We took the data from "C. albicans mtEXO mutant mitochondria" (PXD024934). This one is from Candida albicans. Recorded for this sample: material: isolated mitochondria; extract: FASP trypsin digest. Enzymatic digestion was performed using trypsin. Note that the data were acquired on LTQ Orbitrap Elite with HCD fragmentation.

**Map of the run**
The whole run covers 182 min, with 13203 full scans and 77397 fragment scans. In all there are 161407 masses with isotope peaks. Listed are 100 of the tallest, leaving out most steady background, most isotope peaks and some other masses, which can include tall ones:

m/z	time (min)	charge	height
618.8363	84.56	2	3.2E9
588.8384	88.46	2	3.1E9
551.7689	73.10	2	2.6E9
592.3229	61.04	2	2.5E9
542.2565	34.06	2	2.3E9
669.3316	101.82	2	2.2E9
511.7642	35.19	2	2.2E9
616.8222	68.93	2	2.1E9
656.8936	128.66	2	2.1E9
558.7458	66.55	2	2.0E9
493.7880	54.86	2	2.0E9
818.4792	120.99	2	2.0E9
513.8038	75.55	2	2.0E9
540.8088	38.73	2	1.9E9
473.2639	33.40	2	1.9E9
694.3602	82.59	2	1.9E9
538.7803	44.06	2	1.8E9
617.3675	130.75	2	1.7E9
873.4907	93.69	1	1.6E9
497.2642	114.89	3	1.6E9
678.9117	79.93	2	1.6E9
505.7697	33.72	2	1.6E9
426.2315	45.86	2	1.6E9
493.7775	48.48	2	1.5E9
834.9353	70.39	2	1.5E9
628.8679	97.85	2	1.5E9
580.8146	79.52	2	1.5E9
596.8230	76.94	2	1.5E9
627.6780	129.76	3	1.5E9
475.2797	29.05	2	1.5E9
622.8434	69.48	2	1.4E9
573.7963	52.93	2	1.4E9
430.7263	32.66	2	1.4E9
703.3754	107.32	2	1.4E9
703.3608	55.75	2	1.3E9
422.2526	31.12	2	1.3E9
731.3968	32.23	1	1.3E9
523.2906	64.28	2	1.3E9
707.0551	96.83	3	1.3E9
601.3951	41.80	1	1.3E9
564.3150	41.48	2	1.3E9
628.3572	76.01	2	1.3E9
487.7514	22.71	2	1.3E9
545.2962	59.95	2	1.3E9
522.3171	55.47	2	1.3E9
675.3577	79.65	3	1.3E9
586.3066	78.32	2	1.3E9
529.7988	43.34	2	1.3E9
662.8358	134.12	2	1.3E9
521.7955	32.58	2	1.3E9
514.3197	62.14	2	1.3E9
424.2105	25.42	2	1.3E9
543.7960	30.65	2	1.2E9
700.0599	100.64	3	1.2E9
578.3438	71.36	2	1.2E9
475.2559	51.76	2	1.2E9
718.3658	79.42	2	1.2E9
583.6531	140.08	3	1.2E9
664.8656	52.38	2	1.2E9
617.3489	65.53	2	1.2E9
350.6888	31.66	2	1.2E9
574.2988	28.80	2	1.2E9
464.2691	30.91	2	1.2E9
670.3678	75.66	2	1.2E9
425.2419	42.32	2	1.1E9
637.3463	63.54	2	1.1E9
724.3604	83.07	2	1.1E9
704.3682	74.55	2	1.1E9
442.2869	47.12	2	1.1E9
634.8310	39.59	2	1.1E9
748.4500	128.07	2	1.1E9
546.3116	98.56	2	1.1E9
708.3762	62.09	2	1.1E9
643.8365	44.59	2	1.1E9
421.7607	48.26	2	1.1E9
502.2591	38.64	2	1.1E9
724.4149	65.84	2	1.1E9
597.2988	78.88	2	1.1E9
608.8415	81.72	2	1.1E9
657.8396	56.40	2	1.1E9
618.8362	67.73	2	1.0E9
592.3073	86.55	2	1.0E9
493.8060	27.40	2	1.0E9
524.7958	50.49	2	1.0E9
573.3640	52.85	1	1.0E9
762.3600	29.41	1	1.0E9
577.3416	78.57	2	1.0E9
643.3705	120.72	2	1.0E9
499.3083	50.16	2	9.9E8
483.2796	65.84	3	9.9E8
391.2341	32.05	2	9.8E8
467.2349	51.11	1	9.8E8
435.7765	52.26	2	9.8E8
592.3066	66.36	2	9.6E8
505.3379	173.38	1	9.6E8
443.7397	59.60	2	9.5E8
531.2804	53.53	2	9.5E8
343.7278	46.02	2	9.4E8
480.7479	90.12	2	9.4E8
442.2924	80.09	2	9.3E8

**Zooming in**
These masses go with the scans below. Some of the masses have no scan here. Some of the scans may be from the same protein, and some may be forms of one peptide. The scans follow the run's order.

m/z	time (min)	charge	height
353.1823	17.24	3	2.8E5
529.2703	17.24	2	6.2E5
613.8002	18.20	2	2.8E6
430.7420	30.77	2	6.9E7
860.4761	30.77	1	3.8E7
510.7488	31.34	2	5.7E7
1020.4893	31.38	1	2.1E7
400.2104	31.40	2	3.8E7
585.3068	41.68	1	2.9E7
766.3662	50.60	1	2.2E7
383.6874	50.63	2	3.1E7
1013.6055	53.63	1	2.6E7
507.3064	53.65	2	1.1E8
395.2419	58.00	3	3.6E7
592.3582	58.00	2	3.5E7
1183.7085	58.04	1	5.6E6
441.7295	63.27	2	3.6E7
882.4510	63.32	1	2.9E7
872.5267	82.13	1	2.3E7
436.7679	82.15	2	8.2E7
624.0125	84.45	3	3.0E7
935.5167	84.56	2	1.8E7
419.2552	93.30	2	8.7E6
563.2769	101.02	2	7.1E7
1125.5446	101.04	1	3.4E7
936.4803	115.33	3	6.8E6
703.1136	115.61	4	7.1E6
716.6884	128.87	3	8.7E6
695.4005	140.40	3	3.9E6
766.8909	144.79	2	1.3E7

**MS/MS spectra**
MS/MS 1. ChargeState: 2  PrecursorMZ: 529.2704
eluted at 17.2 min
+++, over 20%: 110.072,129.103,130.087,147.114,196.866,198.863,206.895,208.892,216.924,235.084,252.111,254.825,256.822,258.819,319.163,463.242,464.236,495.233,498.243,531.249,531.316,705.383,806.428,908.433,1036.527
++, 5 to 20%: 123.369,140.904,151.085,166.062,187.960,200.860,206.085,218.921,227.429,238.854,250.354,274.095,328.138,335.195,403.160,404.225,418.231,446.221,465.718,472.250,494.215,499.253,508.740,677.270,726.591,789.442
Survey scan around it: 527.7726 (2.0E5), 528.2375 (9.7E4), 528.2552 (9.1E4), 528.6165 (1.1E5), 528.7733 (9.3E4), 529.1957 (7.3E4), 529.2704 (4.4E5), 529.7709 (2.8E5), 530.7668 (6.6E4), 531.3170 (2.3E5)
Peptide candidates:
#1 NHTIQESTK - 99%
Protein: Large ribosomal subunit protein uL3m (FOB64_000830, A0A8H6C595)
Peak labels:
252.111 → b(2)
110.072 → immonium H
235.084 → b(2)-NH3
129.103 → y(1)-H2O
130.087 → y(1)-NH3
806.428 → y(7)
147.114 → y(1)
705.383 → y(6)
464.236 → y(4)
463.242 → y(8)-H2O²⁺
335.195 → y(3)
472.250 → y(8)²⁺

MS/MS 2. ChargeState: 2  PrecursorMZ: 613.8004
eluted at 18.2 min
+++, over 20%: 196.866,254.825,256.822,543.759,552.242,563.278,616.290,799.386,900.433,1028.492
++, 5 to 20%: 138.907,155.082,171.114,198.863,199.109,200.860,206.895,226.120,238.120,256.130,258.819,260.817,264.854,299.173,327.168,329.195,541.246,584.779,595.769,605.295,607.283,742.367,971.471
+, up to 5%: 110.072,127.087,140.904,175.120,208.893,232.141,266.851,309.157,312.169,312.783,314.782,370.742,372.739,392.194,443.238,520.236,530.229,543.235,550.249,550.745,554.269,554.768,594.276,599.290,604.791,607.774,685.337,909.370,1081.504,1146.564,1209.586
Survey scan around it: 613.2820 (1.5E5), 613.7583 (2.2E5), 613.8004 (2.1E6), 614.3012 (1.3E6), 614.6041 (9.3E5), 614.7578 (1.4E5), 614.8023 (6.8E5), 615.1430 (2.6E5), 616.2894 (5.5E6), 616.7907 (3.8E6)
Peptide candidates:
#1 TPGATGGNQNPGR - 99%
Protein: Large ribosomal subunit protein uL3m (FOB64_000830, A0A8H6C595)
Peak labels:
900.433 → y(9)
799.386 → y(8)
1028.492 → y(11)
563.278 → y(12)²⁺
329.195 → y(3)
171.114 → a(2)
256.130 → b(3)
226.120 → internal PGA
327.168 → b(4)
199.109 → b(2)
971.471 → y(10)
299.173 → a(4)
742.367 → y(7)
238.120 → b(3)-H2O
309.157 → b(4)-H2O
604.791 → parent-H2O²⁺
175.120 → y(1)
554.768 → y(12)-NH3²⁺
554.269 → y(5)-NH3
312.169 → y(3)-NH3
685.337 → y(6)
443.238 → y(4)
232.141 → y(2)

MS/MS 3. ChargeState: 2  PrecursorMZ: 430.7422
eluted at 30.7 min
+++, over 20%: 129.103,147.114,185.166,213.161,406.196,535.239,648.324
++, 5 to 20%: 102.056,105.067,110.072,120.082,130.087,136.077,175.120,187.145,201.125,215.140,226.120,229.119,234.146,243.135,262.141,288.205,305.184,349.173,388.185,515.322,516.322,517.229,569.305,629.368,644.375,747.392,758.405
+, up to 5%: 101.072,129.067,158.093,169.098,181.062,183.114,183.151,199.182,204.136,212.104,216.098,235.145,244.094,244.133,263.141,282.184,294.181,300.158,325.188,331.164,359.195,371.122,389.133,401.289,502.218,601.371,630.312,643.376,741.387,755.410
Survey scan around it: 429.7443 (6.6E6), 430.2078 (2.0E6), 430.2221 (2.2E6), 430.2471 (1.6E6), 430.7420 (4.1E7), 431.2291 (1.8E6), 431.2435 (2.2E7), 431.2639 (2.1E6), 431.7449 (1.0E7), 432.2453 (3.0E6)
Peptide candidates:
#1 LVIEGSDK - 99%
Protein: Large ribosomal subunit protein uL3m (FOB64_000830, A0A8H6C595)
Peak labels:
185.166 → a(2)
648.324 → y(6)
406.196 → y(4)
535.239 → y(5)
213.161 → b(2)
129.103 → y(1)-H2O
147.114 → y(1)
262.141 → y(2)
517.229 → y(5)-H2O
130.087 → y(1)-NH3
747.392 → y(7)
243.135 → internal IE
215.140 → internal IE-CO
349.173 → y(3)
388.185 → y(4)-H2O
102.056 → immonium E
389.133 → internal EGSD
244.133 → y(2)-H2O
630.312 → y(6)-H2O
300.158 → internal IEG
331.164 → y(3)-H2O
Probably co-isolated: VENPIASK/2 at m/z 429.24, with b(2) 229.119, y(2) 234.146, y(3) 305.184, y(5) 515.322, y(6) 629.368, y(7) 758.405

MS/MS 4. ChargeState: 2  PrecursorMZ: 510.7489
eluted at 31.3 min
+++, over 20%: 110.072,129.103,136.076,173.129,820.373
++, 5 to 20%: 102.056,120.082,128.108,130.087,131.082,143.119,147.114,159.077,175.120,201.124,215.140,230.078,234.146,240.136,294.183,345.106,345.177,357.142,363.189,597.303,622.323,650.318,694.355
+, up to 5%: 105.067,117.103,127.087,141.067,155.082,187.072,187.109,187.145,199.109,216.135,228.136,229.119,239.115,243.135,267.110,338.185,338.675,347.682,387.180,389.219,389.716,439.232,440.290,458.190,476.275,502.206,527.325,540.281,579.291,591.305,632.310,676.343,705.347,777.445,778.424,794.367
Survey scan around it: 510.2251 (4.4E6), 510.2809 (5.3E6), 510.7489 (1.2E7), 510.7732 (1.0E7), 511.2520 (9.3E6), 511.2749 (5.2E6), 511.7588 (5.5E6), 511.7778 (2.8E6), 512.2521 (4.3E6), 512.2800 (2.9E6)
Peptide candidates:
#1 SIDNDIESK - 99%
Protein: Large ribosomal subunit protein uL3m (FOB64_000830, A0A8H6C595)
Peak labels:
173.129 → a(2)
129.103 → y(1)-H2O
820.373 → y(7)
147.114 → y(1)
345.106 → internal DND
234.146 → y(2)
201.124 → b(2)
130.087 → y(1)-NH3
345.177 → y(3)-H2O
363.189 → y(3)
102.056 → immonium E
705.347 → y(6)
476.275 → y(4)
458.190 → internal IDND
216.135 → y(2)-H2O
591.305 → y(5)

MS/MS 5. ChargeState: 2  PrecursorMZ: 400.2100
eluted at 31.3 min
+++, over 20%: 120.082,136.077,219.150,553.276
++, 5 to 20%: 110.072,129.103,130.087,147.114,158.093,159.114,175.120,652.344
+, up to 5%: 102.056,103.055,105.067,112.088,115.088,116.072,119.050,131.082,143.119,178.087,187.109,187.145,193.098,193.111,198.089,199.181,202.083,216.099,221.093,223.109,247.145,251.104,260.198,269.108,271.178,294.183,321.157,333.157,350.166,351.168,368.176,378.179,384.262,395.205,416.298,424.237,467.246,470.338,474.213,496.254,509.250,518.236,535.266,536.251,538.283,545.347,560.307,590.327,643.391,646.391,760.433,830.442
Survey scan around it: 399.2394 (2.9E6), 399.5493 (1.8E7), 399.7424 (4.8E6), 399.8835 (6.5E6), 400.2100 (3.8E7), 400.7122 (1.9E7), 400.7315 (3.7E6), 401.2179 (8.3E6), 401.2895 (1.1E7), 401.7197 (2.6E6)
Peptide candidates:
#1 FVGTGYR - 99%
Protein: Large ribosomal subunit protein uL3m (FOB64_000830, A0A8H6C595)
Peak labels:
120.082 → immonium F
553.276 → y(5)
219.150 → a(2)
136.077 → immonium Y
175.120 → y(1)
652.344 → y(6)
158.093 → y(1)-NH3
536.251 → y(5)-NH3
535.266 → y(5)-H2O
378.179 → y(3)-NH3
247.145 → b(2)
321.157 → y(2)-NH3
496.254 → y(4)
193.098 → internal GY-CO
395.205 → y(3)
198.089 → internal GTG-H2O
112.088 → immonium R-NH3
216.099 → internal GTG
221.093 → internal GY

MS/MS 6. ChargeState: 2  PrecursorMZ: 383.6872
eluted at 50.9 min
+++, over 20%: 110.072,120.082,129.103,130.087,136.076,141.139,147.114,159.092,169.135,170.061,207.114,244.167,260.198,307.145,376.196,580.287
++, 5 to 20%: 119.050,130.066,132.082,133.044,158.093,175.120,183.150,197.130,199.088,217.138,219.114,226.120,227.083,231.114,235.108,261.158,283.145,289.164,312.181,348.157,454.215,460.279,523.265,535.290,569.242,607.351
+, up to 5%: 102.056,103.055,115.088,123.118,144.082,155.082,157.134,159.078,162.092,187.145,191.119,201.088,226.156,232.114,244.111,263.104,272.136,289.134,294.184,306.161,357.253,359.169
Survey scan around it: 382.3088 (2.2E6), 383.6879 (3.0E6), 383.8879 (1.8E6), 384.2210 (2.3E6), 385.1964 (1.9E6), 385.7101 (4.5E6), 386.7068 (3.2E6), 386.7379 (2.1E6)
Peptide candidates:
#1 WGFSGGR - 99%
Protein: Large ribosomal subunit protein uL3m (FOB64_000830, A0A8H6C595)
Peak labels:
120.082 → immonium F
159.092 → immonium W
580.287 → y(6)
376.196 → y(4)
523.265 → y(5)
175.120 → y(1)
158.093 → y(1)-NH3
289.164 → y(3)
244.111 → b(2)
359.169 → y(4)-NH3
272.136 → y(3)-NH3

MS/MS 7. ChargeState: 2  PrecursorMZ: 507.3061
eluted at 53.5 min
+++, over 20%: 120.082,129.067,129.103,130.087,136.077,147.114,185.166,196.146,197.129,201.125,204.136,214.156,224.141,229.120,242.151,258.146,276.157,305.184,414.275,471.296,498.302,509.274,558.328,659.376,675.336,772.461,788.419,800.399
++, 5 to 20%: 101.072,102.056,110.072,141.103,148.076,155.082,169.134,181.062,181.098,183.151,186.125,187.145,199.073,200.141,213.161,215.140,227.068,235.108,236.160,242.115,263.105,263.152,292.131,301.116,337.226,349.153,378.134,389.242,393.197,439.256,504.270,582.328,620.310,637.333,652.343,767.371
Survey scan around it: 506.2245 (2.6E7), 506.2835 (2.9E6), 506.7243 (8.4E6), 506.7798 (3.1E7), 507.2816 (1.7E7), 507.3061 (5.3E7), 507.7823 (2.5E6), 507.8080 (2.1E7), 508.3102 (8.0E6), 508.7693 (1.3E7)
Peptide candidates:
#1 QIITSGPLGK - 99%
Protein: Large ribosomal subunit protein uL3m (FOB64_000830, A0A8H6C595)
Peak labels:
214.156 → a(2)
659.376 → y(7)
204.136 → y(2)
772.461 → y(8)
129.103 → y(1)-H2O
147.114 → y(1)
558.328 → y(6)
224.141 → b(2)-H2O
471.296 → y(5)
498.302 → parent-H2O²⁺
130.087 → y(1)-NH3
242.151 → b(2)
414.275 → y(4)
101.072 → a(1)
582.328 → b(6)-H2O
186.125 → y(2)-H2O
242.115 → internal SGP
439.256 → b(4)-NH3
337.226 → b(3)-H2O

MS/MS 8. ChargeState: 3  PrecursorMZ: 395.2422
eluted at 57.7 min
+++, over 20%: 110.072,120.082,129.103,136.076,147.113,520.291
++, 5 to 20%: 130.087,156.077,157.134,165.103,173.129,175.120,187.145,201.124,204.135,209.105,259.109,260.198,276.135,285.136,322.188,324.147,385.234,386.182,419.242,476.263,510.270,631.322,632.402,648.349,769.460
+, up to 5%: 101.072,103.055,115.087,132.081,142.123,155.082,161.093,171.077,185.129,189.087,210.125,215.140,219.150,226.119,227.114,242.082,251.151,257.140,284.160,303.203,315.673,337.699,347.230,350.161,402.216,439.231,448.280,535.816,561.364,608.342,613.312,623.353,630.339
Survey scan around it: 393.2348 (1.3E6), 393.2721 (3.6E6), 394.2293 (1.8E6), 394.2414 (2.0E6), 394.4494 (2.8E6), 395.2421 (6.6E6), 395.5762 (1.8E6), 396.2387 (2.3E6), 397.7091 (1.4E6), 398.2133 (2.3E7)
Peptide candidates:
#1 ITSIHAITSLK - 99%
Protein: Large ribosomal subunit protein uL3m (FOB64_000830, A0A8H6C595)
Peak labels:
110.072 → immonium H
147.113 → y(1)
129.103 → y(1)-H2O
419.242 → b(8)²⁺
130.087 → y(1)-NH3
385.234 → y(7)²⁺
632.402 → y(6)
769.460 → y(7)
187.145 → a(2)
322.188 → internal IHA
260.198 → y(2)
561.364 → y(5)
448.280 → y(4)
215.140 → b(2)
623.353 → b(6)
347.230 → y(3)
284.160 → b(3)-H2O
439.231 → internal TSIH
535.816 → y(10)²⁺

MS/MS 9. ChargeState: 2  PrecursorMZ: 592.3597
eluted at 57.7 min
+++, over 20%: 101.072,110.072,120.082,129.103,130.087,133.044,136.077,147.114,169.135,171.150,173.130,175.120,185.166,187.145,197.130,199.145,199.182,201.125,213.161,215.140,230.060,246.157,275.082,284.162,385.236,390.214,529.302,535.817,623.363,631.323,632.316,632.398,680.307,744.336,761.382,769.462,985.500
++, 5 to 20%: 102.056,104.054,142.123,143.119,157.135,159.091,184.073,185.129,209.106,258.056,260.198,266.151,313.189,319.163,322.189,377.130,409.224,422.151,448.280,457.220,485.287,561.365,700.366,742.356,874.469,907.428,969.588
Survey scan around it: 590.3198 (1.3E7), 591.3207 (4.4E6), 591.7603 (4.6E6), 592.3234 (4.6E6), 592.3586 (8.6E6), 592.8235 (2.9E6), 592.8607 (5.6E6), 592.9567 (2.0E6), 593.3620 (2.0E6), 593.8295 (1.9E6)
Same neutral mass as scan 8, in a different charge state and at about the same time. Recurring here: scan 8's y(1), y(2), y(4), y(5), y(6), y(7), y(7)²⁺ and y(10)²⁺.
Peptide candidates:
#1 ITSIHAITSLK - 99%
Protein: Large ribosomal subunit protein uL3m (FOB64_000830, A0A8H6C595)
Peak labels:
110.072 → immonium H
147.114 → y(1)
129.103 → y(1)-H2O
284.162 → b(3)-H2O
130.087 → y(1)-NH3
769.462 → y(7)
215.140 → b(2)
187.145 → a(2)
197.130 → b(2)-H2O
385.236 → y(7)²⁺
535.817 → y(10)²⁺
632.398 → y(6)
969.588 → y(9)
448.280 → y(4)
409.224 → internal SIHA
260.198 → y(2)
322.189 → internal IHA
561.365 → y(5)
Probably co-isolated: VVDGLGNPIDGK/2 at m/z 592.32, with b(2) 199.145, y(3) 319.163, y(5) 529.302, y(7) 700.366, y(10) 985.500

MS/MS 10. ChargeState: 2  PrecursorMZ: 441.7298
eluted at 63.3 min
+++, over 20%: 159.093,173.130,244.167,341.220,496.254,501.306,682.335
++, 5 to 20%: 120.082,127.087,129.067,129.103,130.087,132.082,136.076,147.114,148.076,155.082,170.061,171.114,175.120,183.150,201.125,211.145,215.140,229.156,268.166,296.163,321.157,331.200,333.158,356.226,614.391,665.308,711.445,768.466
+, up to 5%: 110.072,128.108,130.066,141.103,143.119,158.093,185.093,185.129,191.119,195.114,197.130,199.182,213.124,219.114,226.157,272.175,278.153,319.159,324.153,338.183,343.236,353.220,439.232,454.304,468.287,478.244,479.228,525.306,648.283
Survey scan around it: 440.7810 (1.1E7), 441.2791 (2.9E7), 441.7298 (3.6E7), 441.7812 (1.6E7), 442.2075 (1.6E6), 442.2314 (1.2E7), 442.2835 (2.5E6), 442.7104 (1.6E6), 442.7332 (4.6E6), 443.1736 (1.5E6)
Peptide candidates:
#1 SLWGTYR - 99%
Protein: Large ribosomal subunit protein uL3m (FOB64_000830, A0A8H6C595)
Peak labels:
173.130 → a(2)
682.335 → y(5)
159.093 → immonium W
496.254 → y(4)
333.158 → y(5)-NH3²⁺
175.120 → y(1)
136.076 → immonium Y
201.125 → b(2)
321.157 → y(2)-NH3
665.308 → y(5)-NH3
158.093 → y(1)-NH3
439.232 → y(3)
338.183 → y(2)
479.228 → y(4)-NH3
478.244 → y(4)-H2O

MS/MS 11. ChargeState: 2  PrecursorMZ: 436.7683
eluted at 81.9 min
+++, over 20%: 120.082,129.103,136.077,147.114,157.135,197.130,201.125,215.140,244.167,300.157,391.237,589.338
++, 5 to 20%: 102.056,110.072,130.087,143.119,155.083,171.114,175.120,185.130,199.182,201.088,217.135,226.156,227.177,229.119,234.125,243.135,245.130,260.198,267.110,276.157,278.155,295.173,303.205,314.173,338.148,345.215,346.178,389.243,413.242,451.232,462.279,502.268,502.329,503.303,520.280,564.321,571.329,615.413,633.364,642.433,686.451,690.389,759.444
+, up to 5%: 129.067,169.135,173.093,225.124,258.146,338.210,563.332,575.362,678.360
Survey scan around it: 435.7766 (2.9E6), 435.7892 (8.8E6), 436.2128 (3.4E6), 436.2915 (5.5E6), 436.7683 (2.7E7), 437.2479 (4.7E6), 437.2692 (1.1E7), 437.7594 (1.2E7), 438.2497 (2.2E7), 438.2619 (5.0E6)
Peptide candidates:
#1 IGLPFTPK - 99%
Protein: Large ribosomal subunit protein uL3m (FOB64_000830, A0A8H6C595)
Peak labels:
244.167 → y(2)
147.114 → y(1)
120.082 → immonium F
129.103 → y(1)-H2O
589.338 → y(5)
130.087 → y(1)-NH3
171.114 → b(2)
226.156 → y(2)-H2O
346.178 → internal PFT
345.215 → y(3)
759.444 → y(7)
143.119 → a(2)
295.173 → y(5)²⁺
571.329 → y(5)-H2O

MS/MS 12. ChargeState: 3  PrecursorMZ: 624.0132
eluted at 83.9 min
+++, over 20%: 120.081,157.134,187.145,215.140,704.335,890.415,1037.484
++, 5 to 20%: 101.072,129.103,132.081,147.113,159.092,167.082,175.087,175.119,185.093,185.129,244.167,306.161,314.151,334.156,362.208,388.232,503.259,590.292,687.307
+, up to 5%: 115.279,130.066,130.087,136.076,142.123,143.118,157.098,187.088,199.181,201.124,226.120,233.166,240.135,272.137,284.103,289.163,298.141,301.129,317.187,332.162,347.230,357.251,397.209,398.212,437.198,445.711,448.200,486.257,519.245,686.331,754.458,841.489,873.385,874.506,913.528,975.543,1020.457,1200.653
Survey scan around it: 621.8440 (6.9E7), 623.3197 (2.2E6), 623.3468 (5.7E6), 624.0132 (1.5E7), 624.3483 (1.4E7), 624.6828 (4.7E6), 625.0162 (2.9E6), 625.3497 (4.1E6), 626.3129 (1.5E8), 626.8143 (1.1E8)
Peptide candidates:
#1 AILEKDPQTGEDIISLK - 90%
Protein: Large ribosomal subunit protein uL3m (FOB64_000830, A0A8H6C595)
Peak labels:
157.134 → a(2)
129.103 → y(1)-H2O
185.129 → b(2)
101.072 → immonium Q
147.113 → y(1)
347.230 → y(3)
130.087 → y(1)-NH3
1200.653 → y(11)
975.543 → y(9)

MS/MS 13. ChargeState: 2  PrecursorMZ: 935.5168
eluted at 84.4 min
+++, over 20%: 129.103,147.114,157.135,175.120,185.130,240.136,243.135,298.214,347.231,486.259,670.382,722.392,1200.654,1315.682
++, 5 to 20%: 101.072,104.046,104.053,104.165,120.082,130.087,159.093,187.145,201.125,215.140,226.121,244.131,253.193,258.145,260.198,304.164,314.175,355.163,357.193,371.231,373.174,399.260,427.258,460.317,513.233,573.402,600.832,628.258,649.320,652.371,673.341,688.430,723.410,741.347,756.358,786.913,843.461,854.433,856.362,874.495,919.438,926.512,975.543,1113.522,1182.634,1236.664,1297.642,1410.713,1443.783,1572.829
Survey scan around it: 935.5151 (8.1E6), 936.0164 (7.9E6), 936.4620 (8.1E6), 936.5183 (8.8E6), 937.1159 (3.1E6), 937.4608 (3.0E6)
The same neutral mass as scan 12, in a different charge state. The peaks in common include that scan's b(2), y(1), y(3), y(9) and y(11).
Peptide candidates:
#1 AILEKDPQTGEDIISLK - 99%
Protein: Large ribosomal subunit protein uL3m (FOB64_000830, A0A8H6C595)
Peak labels:
1200.654 → y(11)
129.103 → y(1)-H2O
185.130 → b(2)
670.382 → b(6)
157.135 → a(2)
347.231 → y(3)
298.214 → b(3)
240.136 → internal EK-H2O
1315.682 → y(12)
147.114 → y(1)
486.259 → internal LEKD
243.135 → internal LE
722.392 → y(13)²⁺
427.258 → b(4)
460.317 → y(4)
373.174 → internal EKD
260.198 → y(2)
226.121 → internal PQ
652.371 → b(6)-H2O
628.258 → internal PQTGED
975.543 → y(9)
874.495 → y(8)
1297.642 → b(12)
1443.783 → y(13)
130.087 → y(1)-NH3
573.402 → y(5)
843.461 → y(15)²⁺
258.145 → internal EK
244.131 → internal KD
215.140 → internal LE-CO
786.913 → y(14)²⁺
649.320 → b(12)²⁺
371.231 → internal LEK
600.832 → y(11)²⁺
355.163 → internal EKD-H2O
1572.829 → y(14)
201.125 → internal IS
688.430 → y(6)
1182.634 → y(11)-H2O
399.260 → a(4)
1410.713 → b(13)
926.512 → parent-H2O²⁺
513.233 → internal PQTGE
101.072 → immonium Q

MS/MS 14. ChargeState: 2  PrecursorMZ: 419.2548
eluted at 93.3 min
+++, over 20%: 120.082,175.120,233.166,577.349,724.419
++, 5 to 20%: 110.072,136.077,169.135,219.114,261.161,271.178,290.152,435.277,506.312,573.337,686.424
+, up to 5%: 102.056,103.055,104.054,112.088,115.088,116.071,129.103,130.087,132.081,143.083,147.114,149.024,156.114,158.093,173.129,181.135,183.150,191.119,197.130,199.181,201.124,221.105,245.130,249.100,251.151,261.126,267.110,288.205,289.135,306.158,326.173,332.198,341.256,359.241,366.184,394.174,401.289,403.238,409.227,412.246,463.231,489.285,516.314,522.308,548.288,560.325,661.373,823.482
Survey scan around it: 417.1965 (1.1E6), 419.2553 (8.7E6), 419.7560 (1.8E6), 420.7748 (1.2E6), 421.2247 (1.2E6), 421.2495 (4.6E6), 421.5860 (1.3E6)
Peptide candidates:
#1 LFAAFIR - 99%
Protein: Large ribosomal subunit protein uL3m (FOB64_000830, A0A8H6C595)
Peak labels:
120.082 → immonium F
577.349 → y(5)
233.166 → a(2)
175.120 → y(1)
724.419 → y(6)
506.312 → y(4)
261.161 → b(2)
290.152 → internal FAA
271.178 → y(2)-NH3
219.114 → internal FA
435.277 → y(3)
191.119 → internal FA-CO
158.093 → y(1)-NH3
288.205 → y(2)
115.088 → internal AA-CO
332.198 → b(3)
112.088 → immonium R-NH3
560.325 → y(5)-NH3
489.285 → y(4)-NH3
143.083 → internal AA
403.238 → b(4)

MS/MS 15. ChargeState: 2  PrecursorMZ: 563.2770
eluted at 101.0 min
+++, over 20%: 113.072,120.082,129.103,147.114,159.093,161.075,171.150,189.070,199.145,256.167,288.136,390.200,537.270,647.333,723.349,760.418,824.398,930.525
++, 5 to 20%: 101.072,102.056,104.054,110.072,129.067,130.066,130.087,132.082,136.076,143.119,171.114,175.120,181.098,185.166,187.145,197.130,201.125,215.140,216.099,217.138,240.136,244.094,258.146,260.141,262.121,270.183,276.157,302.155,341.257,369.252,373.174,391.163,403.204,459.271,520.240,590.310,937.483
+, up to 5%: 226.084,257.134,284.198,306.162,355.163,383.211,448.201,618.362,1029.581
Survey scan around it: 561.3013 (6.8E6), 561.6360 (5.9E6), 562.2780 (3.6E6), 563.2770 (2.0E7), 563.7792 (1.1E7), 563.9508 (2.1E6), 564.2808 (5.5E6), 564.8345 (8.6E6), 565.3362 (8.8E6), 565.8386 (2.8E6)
Peptide candidates:
#1 GMITWFNEK - 99%
Protein: Large ribosomal subunit protein uL3m (FOB64_000830, A0A8H6C595)
Peak labels:
161.075 → a(2)
824.398 → y(6)
189.070 → b(2)
537.270 → y(4)
390.200 → y(3)
723.349 → y(5)
159.093 → immonium W
120.082 → immonium F
147.114 → y(1)
288.136 → internal TW
129.103 → y(1)-H2O
215.140 → internal IT
258.146 → y(2)-H2O
260.141 → internal TW-CO
187.145 → internal IT-CO
937.483 → y(7)
373.174 → y(3)-NH3
276.157 → y(2)
130.087 → y(1)-NH3
262.121 → internal FN
244.094 → internal NE
104.054 → immonium M
102.056 → immonium E
302.155 → b(3)
391.163 → internal FNE
520.240 → y(4)-NH3
216.099 → internal NE-CO
403.204 → b(4)
197.130 → internal IT-H2O
448.201 → internal WFN
226.084 → internal NE-H2O

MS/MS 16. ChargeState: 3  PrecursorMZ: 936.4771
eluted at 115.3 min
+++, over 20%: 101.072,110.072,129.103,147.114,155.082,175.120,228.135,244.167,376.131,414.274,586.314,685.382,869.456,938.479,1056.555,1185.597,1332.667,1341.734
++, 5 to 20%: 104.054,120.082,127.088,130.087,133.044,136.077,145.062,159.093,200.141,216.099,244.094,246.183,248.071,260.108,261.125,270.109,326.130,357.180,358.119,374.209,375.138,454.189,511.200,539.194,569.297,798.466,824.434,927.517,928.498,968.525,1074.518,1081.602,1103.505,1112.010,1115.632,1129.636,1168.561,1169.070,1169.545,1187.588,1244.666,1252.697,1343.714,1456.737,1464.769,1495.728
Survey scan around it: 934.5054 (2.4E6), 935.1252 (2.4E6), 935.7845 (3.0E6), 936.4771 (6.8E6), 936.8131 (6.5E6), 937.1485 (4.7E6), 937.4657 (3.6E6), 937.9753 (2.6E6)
Peptide candidates:
#1 MGHQNNTGFNLEVLHTDGEAGILIVK - 90%
Protein: Large ribosomal subunit protein uL3m (FOB64_000830, A0A8H6C595)
Peak labels:
110.072 → immonium H
129.103 → y(1)-H2O
147.114 → y(1)
101.072 → immonium Q
120.082 → immonium F
104.054 → immonium M
246.183 → y(2)
130.087 → y(1)-NH3
326.130 → b(3)
1112.010 → b(21)²⁺
1252.697 → y(12)
1115.632 → y(11)
454.189 → b(4)

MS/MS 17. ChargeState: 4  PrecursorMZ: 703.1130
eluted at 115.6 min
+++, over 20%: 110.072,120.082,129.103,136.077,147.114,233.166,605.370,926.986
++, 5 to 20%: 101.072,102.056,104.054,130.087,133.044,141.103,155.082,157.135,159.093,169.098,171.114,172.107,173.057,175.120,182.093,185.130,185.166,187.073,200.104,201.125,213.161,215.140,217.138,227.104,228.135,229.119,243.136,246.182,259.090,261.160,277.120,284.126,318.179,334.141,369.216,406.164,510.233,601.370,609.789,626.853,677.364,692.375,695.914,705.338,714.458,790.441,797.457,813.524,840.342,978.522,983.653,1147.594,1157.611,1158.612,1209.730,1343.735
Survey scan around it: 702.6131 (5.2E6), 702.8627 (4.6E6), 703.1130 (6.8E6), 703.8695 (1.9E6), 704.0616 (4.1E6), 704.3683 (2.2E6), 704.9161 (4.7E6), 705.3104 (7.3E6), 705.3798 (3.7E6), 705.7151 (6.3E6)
Peptide candidates:
#1 MGHQNNTGFNLEVLHTDGEAGILIVK at M+2 - 55%
#2 other - 45%
Protein: Large ribosomal subunit protein uL3m (FOB64_000830, A0A8H6C595), if the peptide is right
Peak labels:
120.082 → immonium F
129.103 → y(1)-H2O
110.072 → immonium H
147.114 → y(1)
104.054 → immonium M
246.182 → y(2)
130.087 → y(1)-NH3
102.056 → immonium E
840.342 → b(8)
626.853 → y(12)²⁺
101.072 → immonium Q
797.457 → y(15)²⁺

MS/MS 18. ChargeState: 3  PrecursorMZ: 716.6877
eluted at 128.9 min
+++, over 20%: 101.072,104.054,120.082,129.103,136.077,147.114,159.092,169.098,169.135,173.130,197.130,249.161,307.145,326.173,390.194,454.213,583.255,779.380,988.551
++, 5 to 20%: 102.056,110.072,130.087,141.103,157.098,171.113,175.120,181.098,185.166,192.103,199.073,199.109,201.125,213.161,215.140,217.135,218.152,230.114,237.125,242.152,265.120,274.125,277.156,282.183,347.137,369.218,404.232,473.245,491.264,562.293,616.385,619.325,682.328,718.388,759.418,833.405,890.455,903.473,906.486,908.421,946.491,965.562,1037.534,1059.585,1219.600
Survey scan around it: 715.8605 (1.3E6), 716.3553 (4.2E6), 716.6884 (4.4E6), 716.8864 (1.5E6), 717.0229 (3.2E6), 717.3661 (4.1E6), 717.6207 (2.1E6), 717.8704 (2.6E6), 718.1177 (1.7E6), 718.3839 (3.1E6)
Peptide candidates:
#1 LYEGVNYSIESIPVEFC(cam)K at M+1 - 90%
Protein: Large ribosomal subunit protein uL3m (FOB64_000830, A0A8H6C595)
Peak labels:
136.077 → immonium Y
779.380 → y(6)
120.082 → immonium F
147.114 → y(1)
249.161 → a(2)
307.145 → y(2)
454.213 → y(3)
129.103 → y(1)-H2O
326.173 → internal PVE
390.194 → y(6)²⁺
583.255 → y(4)
102.056 → immonium E
277.156 → b(2)
130.087 → y(1)-NH3
682.328 → y(5)
473.245 → internal PVEF
562.293 → b(5)
908.421 → b(8)-H2O

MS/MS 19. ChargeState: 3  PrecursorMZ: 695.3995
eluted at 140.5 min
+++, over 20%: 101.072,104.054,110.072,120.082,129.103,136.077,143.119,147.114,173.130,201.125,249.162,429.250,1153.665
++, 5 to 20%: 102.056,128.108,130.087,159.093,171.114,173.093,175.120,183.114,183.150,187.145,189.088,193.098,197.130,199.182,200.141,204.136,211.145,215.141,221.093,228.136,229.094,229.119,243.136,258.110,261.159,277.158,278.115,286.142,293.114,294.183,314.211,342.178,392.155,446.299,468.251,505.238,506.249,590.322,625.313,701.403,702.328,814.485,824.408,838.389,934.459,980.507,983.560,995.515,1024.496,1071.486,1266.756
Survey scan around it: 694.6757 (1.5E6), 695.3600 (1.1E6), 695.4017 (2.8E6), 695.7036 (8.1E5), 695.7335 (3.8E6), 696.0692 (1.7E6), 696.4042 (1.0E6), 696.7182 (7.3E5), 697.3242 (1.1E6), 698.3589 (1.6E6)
Peptide candidates:
#1 SILYNNIIGITEGHLSIVK - 90%
Protein: Large ribosomal subunit protein uL3m (FOB64_000830, A0A8H6C595)
Peak labels:
173.130 → a(2)
136.077 → immonium Y
201.125 → b(2)
129.103 → y(1)-H2O
147.114 → y(1)
1153.665 → y(11)
110.072 → immonium H
102.056 → immonium E
983.560 → y(9)
1266.756 → y(12)
215.141 → y(4)-NH3²⁺
130.087 → y(1)-NH3
314.211 → b(3)
342.178 → internal NNI
183.114 → b(2)-H2O
446.299 → y(4)

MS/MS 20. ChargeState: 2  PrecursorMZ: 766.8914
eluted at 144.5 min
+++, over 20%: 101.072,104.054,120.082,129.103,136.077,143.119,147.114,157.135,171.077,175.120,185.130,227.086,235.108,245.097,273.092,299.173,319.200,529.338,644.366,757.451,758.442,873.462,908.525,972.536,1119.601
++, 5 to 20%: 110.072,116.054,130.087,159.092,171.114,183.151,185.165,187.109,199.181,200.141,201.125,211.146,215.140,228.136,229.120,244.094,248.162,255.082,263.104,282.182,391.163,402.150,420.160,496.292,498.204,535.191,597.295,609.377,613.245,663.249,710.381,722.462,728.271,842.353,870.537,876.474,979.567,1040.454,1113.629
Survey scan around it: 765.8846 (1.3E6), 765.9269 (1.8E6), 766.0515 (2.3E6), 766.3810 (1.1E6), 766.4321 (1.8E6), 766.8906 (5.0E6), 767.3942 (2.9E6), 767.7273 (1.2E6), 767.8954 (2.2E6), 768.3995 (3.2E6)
Peptide candidates: unknown

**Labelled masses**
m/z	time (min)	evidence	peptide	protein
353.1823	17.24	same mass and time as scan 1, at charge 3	NHTIQESTK	Large ribosomal subunit protein uL3m (A0A8H6C595)
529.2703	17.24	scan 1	NHTIQESTK	Large ribosomal subunit protein uL3m (A0A8H6C595)
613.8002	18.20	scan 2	TPGATGGNQNPGR	Large ribosomal subunit protein uL3m (A0A8H6C595)
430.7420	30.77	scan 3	LVIEGSDK	Large ribosomal subunit protein uL3m (A0A8H6C595)
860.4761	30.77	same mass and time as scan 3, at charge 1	LVIEGSDK	Large ribosomal subunit protein uL3m (A0A8H6C595)
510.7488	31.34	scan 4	SIDNDIESK	Large ribosomal subunit protein uL3m (A0A8H6C595)
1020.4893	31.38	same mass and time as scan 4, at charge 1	SIDNDIESK	Large ribosomal subunit protein uL3m (A0A8H6C595)
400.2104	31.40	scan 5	FVGTGYR	Large ribosomal subunit protein uL3m (A0A8H6C595)
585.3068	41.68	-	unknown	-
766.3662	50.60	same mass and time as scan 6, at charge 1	WGFSGGR	Large ribosomal subunit protein uL3m (A0A8H6C595)
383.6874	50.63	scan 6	WGFSGGR	Large ribosomal subunit protein uL3m (A0A8H6C595)
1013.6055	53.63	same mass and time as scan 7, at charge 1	QIITSGPLGK	Large ribosomal subunit protein uL3m (A0A8H6C595)
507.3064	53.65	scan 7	QIITSGPLGK	Large ribosomal subunit protein uL3m (A0A8H6C595)
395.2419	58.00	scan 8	ITSIHAITSLK	Large ribosomal subunit protein uL3m (A0A8H6C595)
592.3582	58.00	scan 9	ITSIHAITSLK	Large ribosomal subunit protein uL3m (A0A8H6C595)
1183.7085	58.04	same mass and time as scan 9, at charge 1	ITSIHAITSLK	Large ribosomal subunit protein uL3m (A0A8H6C595)
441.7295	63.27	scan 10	SLWGTYR	Large ribosomal subunit protein uL3m (A0A8H6C595)
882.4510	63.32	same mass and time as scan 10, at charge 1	SLWGTYR	Large ribosomal subunit protein uL3m (A0A8H6C595)
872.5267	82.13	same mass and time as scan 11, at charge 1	IGLPFTPK	Large ribosomal subunit protein uL3m (A0A8H6C595)
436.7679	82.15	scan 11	IGLPFTPK	Large ribosomal subunit protein uL3m (A0A8H6C595)
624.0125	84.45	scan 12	AILEKDPQTGEDIISLK	Large ribosomal subunit protein uL3m (A0A8H6C595)
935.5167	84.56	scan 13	AILEKDPQTGEDIISLK	Large ribosomal subunit protein uL3m (A0A8H6C595)
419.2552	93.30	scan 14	LFAAFIR	Large ribosomal subunit protein uL3m (A0A8H6C595)
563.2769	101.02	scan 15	GMITWFNEK	Large ribosomal subunit protein uL3m (A0A8H6C595)
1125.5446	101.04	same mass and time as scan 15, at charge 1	GMITWFNEK	Large ribosomal subunit protein uL3m (A0A8H6C595)
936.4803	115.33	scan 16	MGHQNNTGFNLEVLHTDGEAGILIVK	Large ribosomal subunit protein uL3m (A0A8H6C595)
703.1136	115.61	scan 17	MGHQNNTGFNLEVLHTDGEAGILIVK at M+2 (uncertain)	Large ribosomal subunit protein uL3m (A0A8H6C595), if the peptide is right
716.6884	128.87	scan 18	LYEGVNYSIESIPVEFC(cam)K at M+1	Large ribosomal subunit protein uL3m (A0A8H6C595)
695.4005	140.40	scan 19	SILYNNIIGITEGHLSIVK	Large ribosomal subunit protein uL3m (A0A8H6C595)
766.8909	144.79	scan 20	unknown	-

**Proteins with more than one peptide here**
- Scans 1, 2, 3, 4, 5, 6, 7, 8, 9, 10, 11, 12, 13, 14, 15, 16, 18 and 19: 16 peptides of Large ribosomal subunit protein uL3m (FOB64_000830, A0A8H6C595). These scans cover residues 36-53, 67-76, 113-170, 187-194, 199-205, 219-229, 236-244, 260-268, 336-344, 381-387, 398-410 and 421-446 of its 480 residues. Scan 17 may belong here too.